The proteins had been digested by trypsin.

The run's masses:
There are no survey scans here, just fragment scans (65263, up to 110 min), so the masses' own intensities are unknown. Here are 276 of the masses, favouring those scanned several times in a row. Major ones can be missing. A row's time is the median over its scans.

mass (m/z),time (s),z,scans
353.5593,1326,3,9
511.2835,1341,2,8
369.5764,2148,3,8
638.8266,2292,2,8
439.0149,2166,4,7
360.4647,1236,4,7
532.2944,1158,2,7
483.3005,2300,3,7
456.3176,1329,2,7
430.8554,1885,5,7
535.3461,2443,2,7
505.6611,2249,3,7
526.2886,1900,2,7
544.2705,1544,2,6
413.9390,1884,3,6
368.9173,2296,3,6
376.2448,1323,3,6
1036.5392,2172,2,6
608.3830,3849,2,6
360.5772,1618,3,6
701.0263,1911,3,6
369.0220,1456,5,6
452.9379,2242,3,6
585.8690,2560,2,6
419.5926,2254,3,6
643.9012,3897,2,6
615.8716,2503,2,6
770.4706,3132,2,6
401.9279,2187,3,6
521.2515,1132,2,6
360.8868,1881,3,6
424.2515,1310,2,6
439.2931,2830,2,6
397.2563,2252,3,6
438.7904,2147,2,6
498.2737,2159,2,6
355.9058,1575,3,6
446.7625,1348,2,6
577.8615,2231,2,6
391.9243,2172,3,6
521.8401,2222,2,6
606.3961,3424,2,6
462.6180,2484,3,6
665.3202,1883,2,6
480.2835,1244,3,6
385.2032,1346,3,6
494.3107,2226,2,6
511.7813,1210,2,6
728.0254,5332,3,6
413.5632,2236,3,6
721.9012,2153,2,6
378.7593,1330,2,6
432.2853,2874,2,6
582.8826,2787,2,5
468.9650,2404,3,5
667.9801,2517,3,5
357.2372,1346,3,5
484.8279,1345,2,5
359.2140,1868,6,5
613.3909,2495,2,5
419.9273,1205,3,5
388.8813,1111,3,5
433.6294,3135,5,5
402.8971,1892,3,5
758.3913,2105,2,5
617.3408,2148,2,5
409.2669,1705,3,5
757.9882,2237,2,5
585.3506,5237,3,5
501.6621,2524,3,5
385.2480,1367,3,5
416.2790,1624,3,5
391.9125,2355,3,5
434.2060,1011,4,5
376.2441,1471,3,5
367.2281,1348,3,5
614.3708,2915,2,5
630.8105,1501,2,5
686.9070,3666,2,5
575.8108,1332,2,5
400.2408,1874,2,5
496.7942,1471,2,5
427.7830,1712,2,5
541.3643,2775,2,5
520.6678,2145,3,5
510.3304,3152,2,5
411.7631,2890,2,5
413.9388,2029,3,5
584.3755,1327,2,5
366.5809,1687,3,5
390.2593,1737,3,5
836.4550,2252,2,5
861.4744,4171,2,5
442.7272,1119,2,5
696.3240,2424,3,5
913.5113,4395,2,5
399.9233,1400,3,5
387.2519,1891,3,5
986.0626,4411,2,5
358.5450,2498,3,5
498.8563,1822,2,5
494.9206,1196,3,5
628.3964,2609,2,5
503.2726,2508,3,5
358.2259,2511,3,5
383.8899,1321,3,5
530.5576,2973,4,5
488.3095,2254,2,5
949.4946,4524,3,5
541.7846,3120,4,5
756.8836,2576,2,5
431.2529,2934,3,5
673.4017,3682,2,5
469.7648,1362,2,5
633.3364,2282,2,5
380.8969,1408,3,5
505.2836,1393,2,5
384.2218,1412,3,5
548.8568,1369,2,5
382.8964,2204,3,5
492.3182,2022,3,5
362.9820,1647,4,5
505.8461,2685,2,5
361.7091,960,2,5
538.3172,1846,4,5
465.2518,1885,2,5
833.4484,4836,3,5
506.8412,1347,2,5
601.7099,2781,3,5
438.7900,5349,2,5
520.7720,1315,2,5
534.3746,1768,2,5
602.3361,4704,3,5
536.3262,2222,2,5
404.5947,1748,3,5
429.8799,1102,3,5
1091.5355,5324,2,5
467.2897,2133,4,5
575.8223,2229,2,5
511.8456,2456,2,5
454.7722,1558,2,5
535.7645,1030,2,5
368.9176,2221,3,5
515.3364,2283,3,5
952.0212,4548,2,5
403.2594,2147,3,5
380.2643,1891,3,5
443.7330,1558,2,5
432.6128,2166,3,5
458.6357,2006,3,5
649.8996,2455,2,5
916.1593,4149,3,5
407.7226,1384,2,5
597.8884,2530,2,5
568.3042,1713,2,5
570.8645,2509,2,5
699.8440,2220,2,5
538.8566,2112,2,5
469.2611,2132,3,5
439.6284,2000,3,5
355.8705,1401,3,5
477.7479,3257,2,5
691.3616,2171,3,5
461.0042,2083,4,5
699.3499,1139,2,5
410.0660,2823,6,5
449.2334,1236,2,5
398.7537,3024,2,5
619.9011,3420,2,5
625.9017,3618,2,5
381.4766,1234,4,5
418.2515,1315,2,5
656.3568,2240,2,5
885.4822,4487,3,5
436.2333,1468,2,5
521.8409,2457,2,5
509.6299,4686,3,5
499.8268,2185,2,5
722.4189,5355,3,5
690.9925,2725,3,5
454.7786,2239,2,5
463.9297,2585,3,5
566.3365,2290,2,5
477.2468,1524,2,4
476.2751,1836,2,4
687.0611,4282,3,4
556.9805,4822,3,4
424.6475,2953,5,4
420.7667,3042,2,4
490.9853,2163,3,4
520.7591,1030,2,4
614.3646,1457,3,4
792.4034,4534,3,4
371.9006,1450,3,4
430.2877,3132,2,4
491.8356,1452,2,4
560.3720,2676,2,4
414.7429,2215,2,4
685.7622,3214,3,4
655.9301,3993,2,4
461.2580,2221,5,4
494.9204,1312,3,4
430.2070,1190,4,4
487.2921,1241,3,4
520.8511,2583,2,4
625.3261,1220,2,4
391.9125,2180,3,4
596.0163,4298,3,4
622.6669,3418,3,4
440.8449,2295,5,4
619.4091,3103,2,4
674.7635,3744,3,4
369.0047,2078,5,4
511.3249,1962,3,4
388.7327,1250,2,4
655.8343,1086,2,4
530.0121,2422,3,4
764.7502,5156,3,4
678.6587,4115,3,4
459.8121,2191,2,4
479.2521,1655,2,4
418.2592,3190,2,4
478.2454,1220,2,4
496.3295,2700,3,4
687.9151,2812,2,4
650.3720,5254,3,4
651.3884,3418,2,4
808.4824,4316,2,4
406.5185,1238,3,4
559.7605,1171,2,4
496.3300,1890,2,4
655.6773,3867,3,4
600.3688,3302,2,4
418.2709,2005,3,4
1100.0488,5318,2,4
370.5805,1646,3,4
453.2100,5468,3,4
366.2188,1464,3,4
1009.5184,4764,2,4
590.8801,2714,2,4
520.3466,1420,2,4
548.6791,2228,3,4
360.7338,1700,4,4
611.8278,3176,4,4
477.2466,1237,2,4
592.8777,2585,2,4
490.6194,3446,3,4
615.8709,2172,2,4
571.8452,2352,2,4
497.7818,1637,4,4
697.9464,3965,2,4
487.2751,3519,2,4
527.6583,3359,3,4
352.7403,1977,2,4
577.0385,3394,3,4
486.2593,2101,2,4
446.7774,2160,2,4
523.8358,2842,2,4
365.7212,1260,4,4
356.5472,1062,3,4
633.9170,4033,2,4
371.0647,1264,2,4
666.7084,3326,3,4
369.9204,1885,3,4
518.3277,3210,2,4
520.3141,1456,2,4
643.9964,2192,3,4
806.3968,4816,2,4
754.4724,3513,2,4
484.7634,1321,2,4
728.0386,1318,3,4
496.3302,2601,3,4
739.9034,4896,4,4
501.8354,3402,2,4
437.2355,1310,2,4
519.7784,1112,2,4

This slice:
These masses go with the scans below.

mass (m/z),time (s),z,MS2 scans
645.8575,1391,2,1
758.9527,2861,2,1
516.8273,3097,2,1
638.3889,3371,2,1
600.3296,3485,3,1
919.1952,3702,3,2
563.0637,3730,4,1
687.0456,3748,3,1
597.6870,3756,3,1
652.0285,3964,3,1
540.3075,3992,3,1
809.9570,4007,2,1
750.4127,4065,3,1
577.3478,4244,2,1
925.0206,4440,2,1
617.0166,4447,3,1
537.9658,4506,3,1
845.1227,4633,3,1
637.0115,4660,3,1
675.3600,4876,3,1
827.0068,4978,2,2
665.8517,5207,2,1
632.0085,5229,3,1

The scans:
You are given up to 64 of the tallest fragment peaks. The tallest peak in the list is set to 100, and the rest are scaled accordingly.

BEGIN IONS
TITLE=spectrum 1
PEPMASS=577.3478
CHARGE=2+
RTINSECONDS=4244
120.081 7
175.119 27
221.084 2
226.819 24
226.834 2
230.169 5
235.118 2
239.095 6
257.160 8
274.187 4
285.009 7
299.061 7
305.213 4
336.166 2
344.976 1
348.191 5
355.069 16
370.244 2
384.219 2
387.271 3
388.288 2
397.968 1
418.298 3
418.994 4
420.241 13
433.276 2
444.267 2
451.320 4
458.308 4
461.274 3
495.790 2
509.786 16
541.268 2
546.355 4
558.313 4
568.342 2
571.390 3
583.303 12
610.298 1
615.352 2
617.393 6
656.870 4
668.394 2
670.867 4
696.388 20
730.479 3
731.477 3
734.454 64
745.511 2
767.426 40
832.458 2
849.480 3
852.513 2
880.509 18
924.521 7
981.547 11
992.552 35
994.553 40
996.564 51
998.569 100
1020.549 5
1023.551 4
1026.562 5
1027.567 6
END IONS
Labelled peaks: 175.119 y1, 257.160 y2-NH3, 274.187 y2, 305.213 intact tag, 348.191 internal-YLA, 370.244 y3-NH3, 387.271 y3, 420.241 b1, 458.308 y4, 461.274 internal-YLAL, 568.342 p-H2O++, 571.390 y5, 583.303 b2, 668.394 a3, 696.388 b3, 734.454 y6, 767.426 b4, 852.513 a5, 880.509 b5
Leading candidate: [TMTpro]-DYLALVR - 0.99

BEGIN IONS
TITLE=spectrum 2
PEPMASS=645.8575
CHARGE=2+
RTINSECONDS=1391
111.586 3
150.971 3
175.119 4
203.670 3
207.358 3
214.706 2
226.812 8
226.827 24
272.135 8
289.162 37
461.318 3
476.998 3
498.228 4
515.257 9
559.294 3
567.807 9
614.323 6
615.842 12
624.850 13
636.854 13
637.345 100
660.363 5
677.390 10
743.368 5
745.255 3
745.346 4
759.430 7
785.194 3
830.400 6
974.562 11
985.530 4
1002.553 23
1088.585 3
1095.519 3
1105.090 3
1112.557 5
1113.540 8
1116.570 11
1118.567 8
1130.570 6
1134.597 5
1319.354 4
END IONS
Labelled peaks: 175.119 y1, 272.135 y2-NH3, 289.162 y2, 461.318 b1, 498.228 y4-NH3, 515.257 y4, 614.323 y5, 636.854 p-H2O++, 637.345 p-NH3++, 660.363 b3-NH3, 677.390 b3, 743.368 y6, 759.430 b4-NH3, 830.400 y7, 974.562 a6, 985.530 b6-NH3, 1002.553 b6
Leading candidate: [TMTpro]-RSEVPENR - 0.99

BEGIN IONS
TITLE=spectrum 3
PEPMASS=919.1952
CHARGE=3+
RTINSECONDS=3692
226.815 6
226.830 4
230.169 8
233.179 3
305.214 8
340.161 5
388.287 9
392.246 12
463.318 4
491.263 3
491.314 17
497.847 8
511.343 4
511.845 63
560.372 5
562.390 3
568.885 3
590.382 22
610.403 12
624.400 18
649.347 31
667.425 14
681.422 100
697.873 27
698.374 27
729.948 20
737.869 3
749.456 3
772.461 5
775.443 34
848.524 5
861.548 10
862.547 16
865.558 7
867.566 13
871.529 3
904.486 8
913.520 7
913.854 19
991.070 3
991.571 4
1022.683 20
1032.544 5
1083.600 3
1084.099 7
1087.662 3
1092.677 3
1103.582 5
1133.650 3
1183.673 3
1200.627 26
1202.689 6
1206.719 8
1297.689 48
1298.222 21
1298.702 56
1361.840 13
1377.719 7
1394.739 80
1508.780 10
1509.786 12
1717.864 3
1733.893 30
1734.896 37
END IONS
Labelled peaks: 305.214 intact tag, 340.161 internal-PQN, 392.246 b1, 463.318 a2, 491.263 internal-PPPAQ, 491.314 b2, 511.845 b4++, 560.372 b5++, 562.390 a3, 590.382 b3, 624.400 b6++, 649.347 y11++, 681.422 b7++, 697.873 y12++, 698.374 y12++ 13C, 729.948 b8++, 772.461 internal-K[TMTpro]PQN, 775.443 y6, 904.486 y7, 913.520 p-NH3+++, 913.854 p-NH3+++ 13C, 991.070 b13++, 991.571 b13++ 13C, 1022.683 b4, 1032.544 y8, 1083.600 y16++, 1084.099 y16++ 13C, 1103.582 y9, 1200.627 y10, 1297.689 y11, 1298.702 y11 13C, 1361.840 b7, 1377.719 y12-NH3, 1394.739 y12, 1508.780 y13, 1509.786 y13 13C, 1733.893 y15, 1734.896 y15 13C
Leading candidate: [TMTpro]-SVVK[TMTpro]PQNPPPAQEPNYLLR - 0.99

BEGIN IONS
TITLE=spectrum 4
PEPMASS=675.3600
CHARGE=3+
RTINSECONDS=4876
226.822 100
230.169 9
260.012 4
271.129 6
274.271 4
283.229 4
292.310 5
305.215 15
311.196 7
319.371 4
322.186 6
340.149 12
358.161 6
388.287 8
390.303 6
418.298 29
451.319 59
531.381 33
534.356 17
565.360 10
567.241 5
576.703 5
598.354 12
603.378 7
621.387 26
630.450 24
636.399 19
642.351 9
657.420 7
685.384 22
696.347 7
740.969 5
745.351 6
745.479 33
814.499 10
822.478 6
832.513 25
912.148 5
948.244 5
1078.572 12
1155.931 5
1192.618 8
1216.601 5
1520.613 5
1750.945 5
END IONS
Labelled peaks: 305.215 intact tag, 390.303 a1, 418.298 b1, 451.319 y1, 531.381 b2, 534.356 y2-CH4SO, 598.354 y2, 621.387 y3-CH4SO, 630.450 b3, 685.384 y3, 745.479 b4, 814.499 b5-H2O, 832.513 b5, 1078.572 b7, 1192.618 b8
Leading candidate: [TMTpro]-ILVDSMDNFSM[Oxidation]K[TMTpro] - 0.99

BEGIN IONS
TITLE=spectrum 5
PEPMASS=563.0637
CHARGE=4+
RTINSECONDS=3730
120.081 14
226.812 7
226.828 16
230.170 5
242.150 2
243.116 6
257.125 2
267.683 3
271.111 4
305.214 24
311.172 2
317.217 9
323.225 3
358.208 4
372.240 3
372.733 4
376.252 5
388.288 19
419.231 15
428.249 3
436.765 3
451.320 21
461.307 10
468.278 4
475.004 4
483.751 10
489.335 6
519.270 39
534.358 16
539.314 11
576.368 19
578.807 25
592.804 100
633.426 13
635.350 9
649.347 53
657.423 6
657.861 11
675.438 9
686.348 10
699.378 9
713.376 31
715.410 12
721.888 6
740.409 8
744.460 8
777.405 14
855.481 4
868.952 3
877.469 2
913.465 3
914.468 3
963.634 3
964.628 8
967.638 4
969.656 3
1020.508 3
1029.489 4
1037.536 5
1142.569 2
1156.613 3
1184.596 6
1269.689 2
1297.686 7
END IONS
Labelled peaks: 120.081 Imm-F, 461.307 b1, 519.270 b5++, 592.804 b6++, 649.347 b7++, 713.376 b8++, 1020.508 b5-NH3, 1037.536 b5, 1156.613 a6, 1184.596 b6, 1269.689 a7, 1297.686 b7
Leading candidate: [TMTpro]-RYFHEFLQSADVK[TMTpro] via the M+1 peak - 0.95

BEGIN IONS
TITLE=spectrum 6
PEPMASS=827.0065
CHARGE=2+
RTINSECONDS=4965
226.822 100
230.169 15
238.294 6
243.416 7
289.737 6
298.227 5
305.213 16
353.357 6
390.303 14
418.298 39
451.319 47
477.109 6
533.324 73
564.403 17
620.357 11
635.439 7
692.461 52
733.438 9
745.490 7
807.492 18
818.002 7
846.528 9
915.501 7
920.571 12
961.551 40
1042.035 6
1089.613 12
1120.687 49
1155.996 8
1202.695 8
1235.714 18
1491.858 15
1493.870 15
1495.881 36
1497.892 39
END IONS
Labelled peaks: 305.213 intact tag, 390.303 a1, 418.298 b1, 451.319 y1, 533.324 b2, 564.403 y2, 620.357 b3, 635.439 y3, 692.461 y4, 733.438 b4, 807.492 y5, 818.002 p-H2O++, 846.528 b5, 920.571 y6, 961.551 b6, 1089.613 b8, 1120.687 y8, 1202.695 b9, 1235.714 y9
Leading candidate: [TMTpro]-LN[Deamidated]SLLDGALK[TMTpro] - 0.99

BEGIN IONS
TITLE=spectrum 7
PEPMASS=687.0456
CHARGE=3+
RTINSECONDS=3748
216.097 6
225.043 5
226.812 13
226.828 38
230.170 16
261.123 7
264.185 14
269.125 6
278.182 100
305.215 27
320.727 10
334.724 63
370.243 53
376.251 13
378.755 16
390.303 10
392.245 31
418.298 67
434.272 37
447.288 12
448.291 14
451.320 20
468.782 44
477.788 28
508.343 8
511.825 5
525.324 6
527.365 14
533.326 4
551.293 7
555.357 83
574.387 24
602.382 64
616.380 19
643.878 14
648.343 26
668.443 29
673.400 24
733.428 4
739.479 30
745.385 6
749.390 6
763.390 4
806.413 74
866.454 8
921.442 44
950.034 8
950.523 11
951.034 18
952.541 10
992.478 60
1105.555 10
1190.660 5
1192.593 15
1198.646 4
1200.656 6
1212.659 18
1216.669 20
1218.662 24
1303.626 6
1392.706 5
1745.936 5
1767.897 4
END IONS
Labelled peaks: 216.097 internal-QS, 261.123 internal-PY, 278.182 b2++, 305.215 intact tag, 334.724 b3++, 370.243 b4++, 390.303 a1, 418.298 b1, 434.272 b5++, 468.782 b6-H2O++, 477.788 b6++, 525.324 b7-H2O++, 527.365 a2, 551.293 y4, 555.357 b2, 648.343 y5, 668.443 b3, 739.479 b4, 749.390 y6, 806.413 y7, 921.442 y8, 992.478 y9, 1105.555 y10, 1192.593 y11, 1303.626 y12-NH3
Leading candidate: [TMTpro]-LHLAQSLAN[Deamidated]GTPYVNR - 0.99

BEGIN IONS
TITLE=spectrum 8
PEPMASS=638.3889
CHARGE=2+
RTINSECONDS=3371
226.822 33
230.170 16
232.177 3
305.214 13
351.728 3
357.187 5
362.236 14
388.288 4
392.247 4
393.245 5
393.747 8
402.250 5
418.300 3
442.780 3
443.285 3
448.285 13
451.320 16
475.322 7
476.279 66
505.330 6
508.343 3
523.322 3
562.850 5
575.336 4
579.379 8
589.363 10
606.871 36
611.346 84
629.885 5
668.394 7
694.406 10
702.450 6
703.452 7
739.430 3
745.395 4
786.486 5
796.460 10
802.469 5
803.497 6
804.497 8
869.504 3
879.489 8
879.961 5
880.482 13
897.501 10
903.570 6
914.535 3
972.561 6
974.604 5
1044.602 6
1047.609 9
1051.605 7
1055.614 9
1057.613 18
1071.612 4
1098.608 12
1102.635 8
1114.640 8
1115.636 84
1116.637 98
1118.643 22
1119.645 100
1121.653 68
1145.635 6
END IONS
Labelled peaks: 305.214 intact tag, 357.187 y3-NH3, 362.236 b1, 475.322 b2, 589.363 b3, 629.885 p-NH3++, 702.450 b4, 803.497 b5, 914.535 y8
Leading candidate: [TMTpro]-GLNLTVAQR - 0.90

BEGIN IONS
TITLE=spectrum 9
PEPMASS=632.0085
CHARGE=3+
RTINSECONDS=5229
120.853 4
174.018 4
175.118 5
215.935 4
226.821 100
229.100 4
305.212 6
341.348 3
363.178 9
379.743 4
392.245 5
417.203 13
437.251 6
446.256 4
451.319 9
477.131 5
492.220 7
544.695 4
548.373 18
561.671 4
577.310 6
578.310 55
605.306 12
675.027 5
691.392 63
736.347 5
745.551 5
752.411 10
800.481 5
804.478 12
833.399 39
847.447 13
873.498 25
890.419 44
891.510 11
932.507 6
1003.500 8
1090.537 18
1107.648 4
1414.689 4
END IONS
Labelled peaks: 175.118 y1, 229.100 internal-PM, 305.212 intact tag, 363.178 y3, 392.245 b1, 417.203 y7++, 492.220 y4, 578.310 b3, 605.306 y5, 691.392 b4, 736.347 y6, 804.478 b5, 833.399 y7, 873.498 b6-H2O, 890.419 y8, 891.510 b6, 1003.500 y9, 1090.537 y10
Leading candidate: [TMTpro]-SADLISIGPMLQ[Deamidated]GMR - 0.99

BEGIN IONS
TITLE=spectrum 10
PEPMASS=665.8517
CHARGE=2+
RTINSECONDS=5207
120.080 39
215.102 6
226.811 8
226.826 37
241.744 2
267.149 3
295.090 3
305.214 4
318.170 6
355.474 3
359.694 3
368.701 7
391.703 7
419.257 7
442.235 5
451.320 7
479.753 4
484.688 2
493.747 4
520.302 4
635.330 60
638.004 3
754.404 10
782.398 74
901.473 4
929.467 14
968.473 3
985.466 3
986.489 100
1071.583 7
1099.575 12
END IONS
Labelled peaks: 120.080 Imm-F, 215.102 y2-NH3, 305.214 intact tag, 419.257 b1, 520.302 b2, 635.330 b3, 754.404 a4, 782.398 b4, 901.473 a5, 929.467 b5, 968.473 b6-H2O, 986.489 b6, 1071.583 a7, 1099.575 b7
Leading candidate: [TMTpro]-NTDFFGLVN - 0.99

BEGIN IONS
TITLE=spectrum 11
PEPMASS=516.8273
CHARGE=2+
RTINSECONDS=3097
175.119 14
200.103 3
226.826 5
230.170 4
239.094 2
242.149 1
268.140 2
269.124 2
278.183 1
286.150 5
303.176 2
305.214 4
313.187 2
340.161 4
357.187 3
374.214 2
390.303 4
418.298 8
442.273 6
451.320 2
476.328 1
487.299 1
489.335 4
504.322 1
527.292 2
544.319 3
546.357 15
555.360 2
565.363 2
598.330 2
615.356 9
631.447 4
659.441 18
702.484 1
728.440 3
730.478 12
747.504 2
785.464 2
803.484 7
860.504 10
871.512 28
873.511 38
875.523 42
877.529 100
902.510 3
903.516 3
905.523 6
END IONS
Labelled peaks: 175.119 y1, 242.149 internal-AGL, 286.150 y2-NH3, 303.176 y2, 305.214 intact tag, 313.187 internal-LAQ, 357.187 y3-NH3, 374.214 y3, 390.303 a1, 418.298 b1, 487.299 y4, 489.335 b2, 527.292 y5-NH3, 544.319 y5, 546.357 b3, 598.330 y6-NH3, 615.356 y6, 631.447 a4, 659.441 b4, 702.484 a5, 730.478 b5
Leading candidate: [TMTpro]-LAGLAQR - 0.99

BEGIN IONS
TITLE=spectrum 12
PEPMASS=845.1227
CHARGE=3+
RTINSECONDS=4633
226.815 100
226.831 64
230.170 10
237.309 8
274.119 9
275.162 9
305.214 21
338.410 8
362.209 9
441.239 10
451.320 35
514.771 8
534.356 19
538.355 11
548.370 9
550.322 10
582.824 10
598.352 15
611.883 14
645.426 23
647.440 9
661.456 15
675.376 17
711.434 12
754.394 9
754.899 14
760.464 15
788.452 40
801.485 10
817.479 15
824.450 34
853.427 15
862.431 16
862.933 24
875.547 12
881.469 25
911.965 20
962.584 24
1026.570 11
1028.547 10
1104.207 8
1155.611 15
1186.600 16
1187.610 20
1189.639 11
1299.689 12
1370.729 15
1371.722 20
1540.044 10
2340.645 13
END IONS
Labelled peaks: 305.214 intact tag, 451.320 y1, 534.356 y2-CH4SO, 598.352 y2, 647.440 y3-CH4SO, 711.434 y3, 754.394 b12++, 754.899 b12++ 13C, 824.450 b5, 853.427 b14-H2O++, 862.431 b14++, 862.933 b14++ 13C, 875.547 y5-CH4SO, 881.469 b6, 911.965 b15++, 962.584 y6-CH4SO, 1026.570 y6, 1028.547 b7, 1186.600 b9, 1187.610 b9 13C, 1299.689 b10, 1370.729 b11, 1371.722 b11 13C
Leading candidate: [TMTpro]-EYGGLGFSALAHSEVIM[Oxidation]K[TMTpro] - 0.99

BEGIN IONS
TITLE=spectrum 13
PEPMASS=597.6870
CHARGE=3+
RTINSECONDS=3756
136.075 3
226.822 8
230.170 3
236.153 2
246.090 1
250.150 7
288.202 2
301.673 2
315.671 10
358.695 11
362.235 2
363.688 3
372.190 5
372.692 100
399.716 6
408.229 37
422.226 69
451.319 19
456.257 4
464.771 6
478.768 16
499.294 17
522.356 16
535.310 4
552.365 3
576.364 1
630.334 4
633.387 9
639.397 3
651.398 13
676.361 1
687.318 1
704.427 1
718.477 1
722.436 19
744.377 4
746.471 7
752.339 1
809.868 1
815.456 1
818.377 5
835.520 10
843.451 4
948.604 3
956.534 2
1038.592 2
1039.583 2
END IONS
Labelled peaks: 246.090 internal-MN, 250.150 b2++, 315.671 b3++, 362.235 b1, 363.688 b4-H2O++, 372.692 b4++, 422.226 b5++, 451.319 y1, 478.768 b6++, 499.294 b2, 522.356 y2, 535.310 b7++, 630.334 b3, 633.387 y3-H2O, 651.398 y3, 704.427 y4-H2O, 722.436 y4, 744.377 b4, 815.456 a5, 835.520 y5, 843.451 b5, 948.604 y6, 956.534 b6
Leading candidate: [TMTpro]-GHMNVLLAEAK[TMTpro] - 0.99

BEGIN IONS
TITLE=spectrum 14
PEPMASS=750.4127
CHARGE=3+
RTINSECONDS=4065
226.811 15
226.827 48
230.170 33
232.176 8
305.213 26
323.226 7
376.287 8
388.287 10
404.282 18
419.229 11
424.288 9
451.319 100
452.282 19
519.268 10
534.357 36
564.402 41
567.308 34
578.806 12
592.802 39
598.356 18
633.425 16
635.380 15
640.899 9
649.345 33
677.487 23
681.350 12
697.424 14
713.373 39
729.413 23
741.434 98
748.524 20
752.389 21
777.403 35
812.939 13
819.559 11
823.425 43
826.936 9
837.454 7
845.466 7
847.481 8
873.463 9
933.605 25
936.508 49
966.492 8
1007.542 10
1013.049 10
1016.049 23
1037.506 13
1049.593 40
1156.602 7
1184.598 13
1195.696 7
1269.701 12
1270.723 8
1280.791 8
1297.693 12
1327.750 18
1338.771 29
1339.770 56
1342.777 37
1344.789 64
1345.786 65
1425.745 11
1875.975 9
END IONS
Labelled peaks: 451.319 y1, 519.268 b5++, 592.802 b6++, 649.345 b7++, 713.373 b8++, 812.939 y11++, 1156.602 a6, 1184.598 b6, 1297.693 b7, 1425.745 b8
Leading candidate: [TMTpro]-RYFHEFLQSADVK[TMTpro] via the M+1 peak - 0.80

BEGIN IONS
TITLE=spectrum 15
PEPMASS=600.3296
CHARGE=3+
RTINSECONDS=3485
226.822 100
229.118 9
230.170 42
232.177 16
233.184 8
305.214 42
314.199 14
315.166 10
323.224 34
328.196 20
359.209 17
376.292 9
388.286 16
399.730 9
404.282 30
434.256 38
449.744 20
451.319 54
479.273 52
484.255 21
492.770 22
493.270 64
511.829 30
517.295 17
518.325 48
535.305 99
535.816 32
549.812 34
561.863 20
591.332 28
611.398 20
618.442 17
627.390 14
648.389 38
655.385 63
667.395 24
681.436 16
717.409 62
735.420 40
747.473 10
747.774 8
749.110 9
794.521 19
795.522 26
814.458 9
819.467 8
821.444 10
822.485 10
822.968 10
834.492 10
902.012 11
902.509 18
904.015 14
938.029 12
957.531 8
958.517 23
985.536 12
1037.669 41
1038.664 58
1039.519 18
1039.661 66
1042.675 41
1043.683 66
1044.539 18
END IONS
Labelled peaks: 305.214 intact tag, 328.196 b4++, 449.744 b6++, 451.319 y1, 484.255 b7-H2O++, 518.325 b3, 627.390 a4, 655.385 b4, 667.395 y3, 814.458 y4, 958.517 y6
Leading candidate: [TMTpro]-GVGHWGSFSEK[TMTpro] - 0.98

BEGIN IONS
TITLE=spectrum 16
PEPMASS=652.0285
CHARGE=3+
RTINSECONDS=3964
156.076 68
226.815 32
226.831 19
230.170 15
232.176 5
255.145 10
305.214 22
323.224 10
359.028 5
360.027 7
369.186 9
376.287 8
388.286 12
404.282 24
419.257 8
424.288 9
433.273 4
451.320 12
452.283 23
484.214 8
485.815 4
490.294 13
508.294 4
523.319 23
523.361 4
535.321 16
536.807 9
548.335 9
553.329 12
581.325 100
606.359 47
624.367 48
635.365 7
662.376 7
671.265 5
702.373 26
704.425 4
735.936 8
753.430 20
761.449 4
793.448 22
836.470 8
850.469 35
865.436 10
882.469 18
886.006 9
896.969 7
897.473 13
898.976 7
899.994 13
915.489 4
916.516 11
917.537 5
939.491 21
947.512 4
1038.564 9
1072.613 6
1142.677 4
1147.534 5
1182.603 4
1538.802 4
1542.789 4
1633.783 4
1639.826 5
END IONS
Labelled peaks: 156.076 y1, 255.145 y2, 305.214 intact tag, 369.186 y3, 376.287 a1, 404.282 b1, 484.214 y4, 508.294 y6++, 535.321 b2, 536.807 y7++, 548.335 internal-K[TMTpro]D, 606.359 b3, 662.376 internal-K[TMTpro]DN, 704.425 internal-GVK[TMTpro]D, 735.936 b8++, 753.430 b4, 761.449 internal-VK[TMTpro]DN, 793.448 b9++, 850.469 b10++, 882.469 b5, 916.516 y5, 939.491 b6, 1038.564 b7, 1072.613 y7
Leading candidate: [TMTpro]-VMAFEGVK[TMTpro]DNVH - 0.99

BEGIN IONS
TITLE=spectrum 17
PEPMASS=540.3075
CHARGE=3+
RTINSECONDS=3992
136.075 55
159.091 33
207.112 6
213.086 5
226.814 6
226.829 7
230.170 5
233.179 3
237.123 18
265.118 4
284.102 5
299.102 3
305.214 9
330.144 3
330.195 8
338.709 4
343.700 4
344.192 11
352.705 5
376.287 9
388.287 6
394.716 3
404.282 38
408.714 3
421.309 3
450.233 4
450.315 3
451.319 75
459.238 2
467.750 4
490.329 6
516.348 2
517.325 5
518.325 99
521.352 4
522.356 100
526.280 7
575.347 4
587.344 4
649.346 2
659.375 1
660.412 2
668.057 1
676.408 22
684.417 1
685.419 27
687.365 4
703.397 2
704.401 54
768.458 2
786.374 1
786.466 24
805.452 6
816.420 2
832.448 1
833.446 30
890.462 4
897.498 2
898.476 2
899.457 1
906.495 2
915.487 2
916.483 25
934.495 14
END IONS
Labelled peaks: 136.075 Imm-Y, 159.091 Imm-W, 237.123 internal-TY-CO, 265.118 internal-TY, 305.214 intact tag, 376.287 a1, 404.282 b1, 451.319 y1, 490.329 a2, 518.325 b2, 522.356 y2, 676.408 a3, 685.419 y3, 704.401 b3, 768.458 y4-H2O, 786.466 y4, 805.452 a4, 816.420 b4-NH3, 833.446 b4, 897.498 y5-H2O, 898.476 y5-NH3, 906.495 a5, 916.483 b5-H2O, 934.495 b5
Leading candidate: [TMTpro]-VNWETYAK[TMTpro] - 0.99

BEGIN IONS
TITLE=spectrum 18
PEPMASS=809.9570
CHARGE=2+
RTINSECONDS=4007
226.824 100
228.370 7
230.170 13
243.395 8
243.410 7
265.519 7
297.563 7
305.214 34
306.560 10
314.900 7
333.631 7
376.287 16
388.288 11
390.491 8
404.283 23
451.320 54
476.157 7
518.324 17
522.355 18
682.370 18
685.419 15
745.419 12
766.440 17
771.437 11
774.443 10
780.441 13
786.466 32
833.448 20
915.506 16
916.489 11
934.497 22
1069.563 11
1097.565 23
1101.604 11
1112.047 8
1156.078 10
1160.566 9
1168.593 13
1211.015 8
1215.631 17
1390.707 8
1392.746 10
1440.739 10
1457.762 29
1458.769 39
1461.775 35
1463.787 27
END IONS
The same neutral mass as scan 17, at another charge and at about the same time. Recurring here: that scan's b1, b2, b4, b5, y1, y2, y3 and y4.
Labelled peaks: 305.214 intact tag, 376.287 a1, 404.283 b1, 451.320 y1, 518.324 b2, 522.355 y2, 685.419 y3, 786.466 y4, 833.448 b4, 915.506 y5, 916.489 b5-H2O, 934.497 b5, 1069.563 a6, 1097.565 b6, 1168.593 b7, 1215.631 y7
Leading candidate: [TMTpro]-VNWETYAK[TMTpro] - 0.99

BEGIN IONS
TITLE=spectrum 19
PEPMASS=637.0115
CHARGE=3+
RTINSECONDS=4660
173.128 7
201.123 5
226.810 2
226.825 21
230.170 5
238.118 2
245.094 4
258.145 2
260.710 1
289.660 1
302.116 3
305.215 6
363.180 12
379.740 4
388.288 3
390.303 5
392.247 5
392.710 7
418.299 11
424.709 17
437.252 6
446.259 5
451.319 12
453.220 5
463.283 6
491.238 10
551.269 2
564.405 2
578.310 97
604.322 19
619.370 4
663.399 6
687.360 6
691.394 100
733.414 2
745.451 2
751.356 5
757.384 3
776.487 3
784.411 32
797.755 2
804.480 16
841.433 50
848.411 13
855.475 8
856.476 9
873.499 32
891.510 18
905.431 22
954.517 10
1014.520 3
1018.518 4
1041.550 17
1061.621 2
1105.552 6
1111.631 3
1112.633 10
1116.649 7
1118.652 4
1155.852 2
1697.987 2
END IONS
Against scan 9, the neutral mass is about 15.01 Da heavier. Shared peaks include scan 9's b1, b3, b4, b5, b6 and y3. Shifted by that mass, divided by the ion's charge: that scan's y6 to 751.356, y7 to 848.411, y7++ to 424.709, y8 to 905.431, y9 to 1018.518.
Labelled peaks: 173.128 internal-IS-CO, 201.123 internal-IS, 245.094 internal-PM[Oxidation], 258.145 internal-SIG, 302.116 internal-GPM[Oxidation], 305.215 intact tag, 363.180 y3, 392.247 b1, 392.710 y7-CH4SO++, 424.709 y7++, 453.220 y8++, 463.283 b2, 491.238 y4, 578.310 b3, 604.322 y5, 663.399 a4, 687.360 y6-CH4SO, 691.394 b4, 751.356 y6, 776.487 a5, 784.411 y7-CH4SO, 804.480 b5, 841.433 y8-CH4SO, 848.411 y7, 873.499 b6-H2O, 891.510 b6, 905.431 y8, 954.517 y9-CH4SO, 1018.518 y9, 1041.550 y10-CH4SO, 1061.621 b8, 1105.552 y10
Leading candidate: [TMTpro]-SADLISIGPM[Oxidation]LQGMR - 0.99

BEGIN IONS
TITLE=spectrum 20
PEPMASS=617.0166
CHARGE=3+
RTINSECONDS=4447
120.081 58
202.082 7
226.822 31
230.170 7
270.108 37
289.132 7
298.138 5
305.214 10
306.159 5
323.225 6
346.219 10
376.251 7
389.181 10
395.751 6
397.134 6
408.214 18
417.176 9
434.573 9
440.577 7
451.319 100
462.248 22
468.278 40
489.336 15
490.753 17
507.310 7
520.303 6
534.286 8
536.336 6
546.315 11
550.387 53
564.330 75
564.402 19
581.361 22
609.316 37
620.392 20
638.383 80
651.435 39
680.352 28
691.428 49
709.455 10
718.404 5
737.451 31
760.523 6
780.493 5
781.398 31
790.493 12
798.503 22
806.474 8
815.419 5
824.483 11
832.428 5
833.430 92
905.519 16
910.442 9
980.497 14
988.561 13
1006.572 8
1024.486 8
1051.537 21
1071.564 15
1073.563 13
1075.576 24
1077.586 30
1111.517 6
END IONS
Labelled peaks: 120.081 Imm-F, 270.108 internal-PGD, 305.214 intact tag, 417.176 internal-PGDF, 451.319 y1, 536.336 a3, 546.315 b3-H2O, 550.387 y2, 564.330 b3, 651.435 y3, 718.404 b5, 780.493 y4-H2O, 798.503 y4, 815.419 b6-H2O, 833.430 b6, 980.497 b7, 1051.537 b8
Leading candidate: [TMTpro]-TGTPGDFAFTVK[TMTpro] - 0.99
Another precursor seems to contribute: [TMTpro]-YIGVSNETAFGVMR/3 at m/z 616.66, with 306.159 y2, 462.248 y4, 581.361 b2, 609.316 y5, 638.383 b3, 680.352 y6, 737.451 b4, 781.398 y7, 824.483 b5, 910.442 y8, 1024.486 y9, 1111.517 y10

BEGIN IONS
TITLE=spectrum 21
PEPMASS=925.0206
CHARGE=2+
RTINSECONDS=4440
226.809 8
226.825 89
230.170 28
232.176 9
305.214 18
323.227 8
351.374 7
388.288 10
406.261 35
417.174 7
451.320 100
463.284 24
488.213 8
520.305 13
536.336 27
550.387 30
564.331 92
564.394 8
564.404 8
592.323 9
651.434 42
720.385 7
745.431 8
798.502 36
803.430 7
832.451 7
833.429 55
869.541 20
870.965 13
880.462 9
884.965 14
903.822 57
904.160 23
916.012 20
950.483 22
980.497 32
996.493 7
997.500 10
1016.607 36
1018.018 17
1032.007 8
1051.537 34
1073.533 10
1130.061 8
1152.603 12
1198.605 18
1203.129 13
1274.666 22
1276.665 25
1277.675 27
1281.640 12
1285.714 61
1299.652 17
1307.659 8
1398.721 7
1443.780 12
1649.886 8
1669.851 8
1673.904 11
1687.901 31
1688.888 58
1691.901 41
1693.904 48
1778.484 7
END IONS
The same neutral mass as scan 20, at another charge and at about the same time. Recurring here: scan 20's b3, b6, b7, b8, y1, y2, y3 and y4.
Labelled peaks: 305.214 intact tag, 406.261 b1, 417.174 internal-PGDF, 451.320 y1, 463.284 b2, 488.213 internal-PGDFA, 536.336 a3, 550.387 y2, 564.331 b3, 651.434 y3, 798.502 y4, 833.429 b6, 869.541 y5, 916.012 p-H2O++, 980.497 b7, 1016.607 y6, 1051.537 b8, 1198.605 b9, 1281.640 b10-H2O, 1285.714 y9, 1299.652 b10, 1398.721 b11, 1443.780 y11
Leading candidate: [TMTpro]-TGTPGDFAFTVK[TMTpro] - 0.99
Another precursor seems to contribute: [TMTpro]-TGEQFERPVTVGYMYM[Oxidation]LK[TMTpro]/3 at m/z 925.16, with 564.404 y2, 592.323 b3, 720.385 b4, 996.493 b6, 1152.603 b7

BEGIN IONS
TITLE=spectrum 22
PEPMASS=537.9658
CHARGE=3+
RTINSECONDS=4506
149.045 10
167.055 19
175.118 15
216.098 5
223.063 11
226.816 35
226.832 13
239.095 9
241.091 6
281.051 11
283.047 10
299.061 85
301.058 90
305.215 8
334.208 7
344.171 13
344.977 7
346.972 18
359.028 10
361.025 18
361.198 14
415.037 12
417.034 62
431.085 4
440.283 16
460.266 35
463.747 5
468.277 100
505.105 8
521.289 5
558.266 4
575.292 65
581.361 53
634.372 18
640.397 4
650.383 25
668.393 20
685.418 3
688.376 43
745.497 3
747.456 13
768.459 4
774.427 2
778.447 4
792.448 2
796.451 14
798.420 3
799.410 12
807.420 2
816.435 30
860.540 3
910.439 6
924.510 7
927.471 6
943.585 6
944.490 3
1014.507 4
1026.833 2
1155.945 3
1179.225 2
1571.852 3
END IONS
Labelled peaks: 175.118 y1, 216.098 internal-SQ, 305.215 intact tag, 344.171 y2-NH3, 361.198 y2, 440.283 a1, 460.266 y3, 463.747 y7-H2O++, 468.277 b1, 558.266 y4-NH3, 575.292 y4, 581.361 b2, 640.397 a3, 650.383 b3-H2O, 668.393 b3, 688.376 y5, 768.459 a4, 778.447 b4-H2O, 796.451 b4, 798.420 y6-H2O, 799.410 y6-NH3, 816.435 y6, 924.510 b5, 927.471 y7-NH3, 944.490 y7, 1014.507 y8-NH3
Leading candidate: [TMTpro]-YLSQQIDVWR - 0.99

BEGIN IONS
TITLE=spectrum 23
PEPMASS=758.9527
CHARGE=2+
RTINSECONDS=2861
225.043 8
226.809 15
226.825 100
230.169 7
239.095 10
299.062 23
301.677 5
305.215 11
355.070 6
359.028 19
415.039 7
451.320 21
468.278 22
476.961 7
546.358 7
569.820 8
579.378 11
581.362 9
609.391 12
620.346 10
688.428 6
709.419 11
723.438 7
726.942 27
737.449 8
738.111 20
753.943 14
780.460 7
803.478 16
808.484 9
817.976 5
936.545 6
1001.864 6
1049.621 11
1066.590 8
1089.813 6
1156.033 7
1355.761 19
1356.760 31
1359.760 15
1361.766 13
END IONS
Labelled peaks: 305.215 intact tag, 451.320 y1, 468.278 b1, 581.362 b2, 609.391 y3, 709.419 b3, 737.449 y4, 780.460 b4, 808.484 y5, 936.545 y6, 1049.621 y7, 1066.590 b7
Leading candidate: [TMTpro]-YIQAQSAK[TMTpro] - 0.99

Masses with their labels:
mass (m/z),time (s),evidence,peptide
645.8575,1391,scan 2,[TMTpro]-RSEVPENR
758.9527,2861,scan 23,[TMTpro]-YIQAQSAK[TMTpro]
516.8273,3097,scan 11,[TMTpro]-LAGLAQR
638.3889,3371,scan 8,[TMTpro]-GLNLTVAQR
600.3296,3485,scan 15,[TMTpro]-GVGHWGSFSEK[TMTpro]
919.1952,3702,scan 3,[TMTpro]-SVVK[TMTpro]PQNPPPAQEPNYLLR
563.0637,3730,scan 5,[TMTpro]-RYFHEFLQSADVK[TMTpro] via the M+1 peak
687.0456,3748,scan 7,[TMTpro]-LHLAQSLAN[Deamidated]GTPYVNR
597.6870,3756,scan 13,[TMTpro]-GHMNVLLAEAK[TMTpro]
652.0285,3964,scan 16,[TMTpro]-VMAFEGVK[TMTpro]DNVH
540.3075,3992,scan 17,[TMTpro]-VNWETYAK[TMTpro]
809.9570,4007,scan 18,[TMTpro]-VNWETYAK[TMTpro]
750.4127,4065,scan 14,[TMTpro]-RYFHEFLQSADVK[TMTpro] via the M+1 peak (uncertain)
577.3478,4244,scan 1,[TMTpro]-DYLALVR
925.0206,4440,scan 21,[TMTpro]-TGTPGDFAFTVK[TMTpro]
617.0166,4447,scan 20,[TMTpro]-TGTPGDFAFTVK[TMTpro]
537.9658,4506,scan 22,[TMTpro]-YLSQQIDVWR
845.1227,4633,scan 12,[TMTpro]-EYGGLGFSALAHSEVIM[Oxidation]K[TMTpro]
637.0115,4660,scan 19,[TMTpro]-SADLISIGPM[Oxidation]LQGMR
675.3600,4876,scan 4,[TMTpro]-ILVDSMDNFSM[Oxidation]K[TMTpro]
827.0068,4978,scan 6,[TMTpro]-LN[Deamidated]SLLDGALK[TMTpro]
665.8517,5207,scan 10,[TMTpro]-NTDFFGLVN
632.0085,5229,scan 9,[TMTpro]-SADLISIGPMLQ[Deamidated]GMR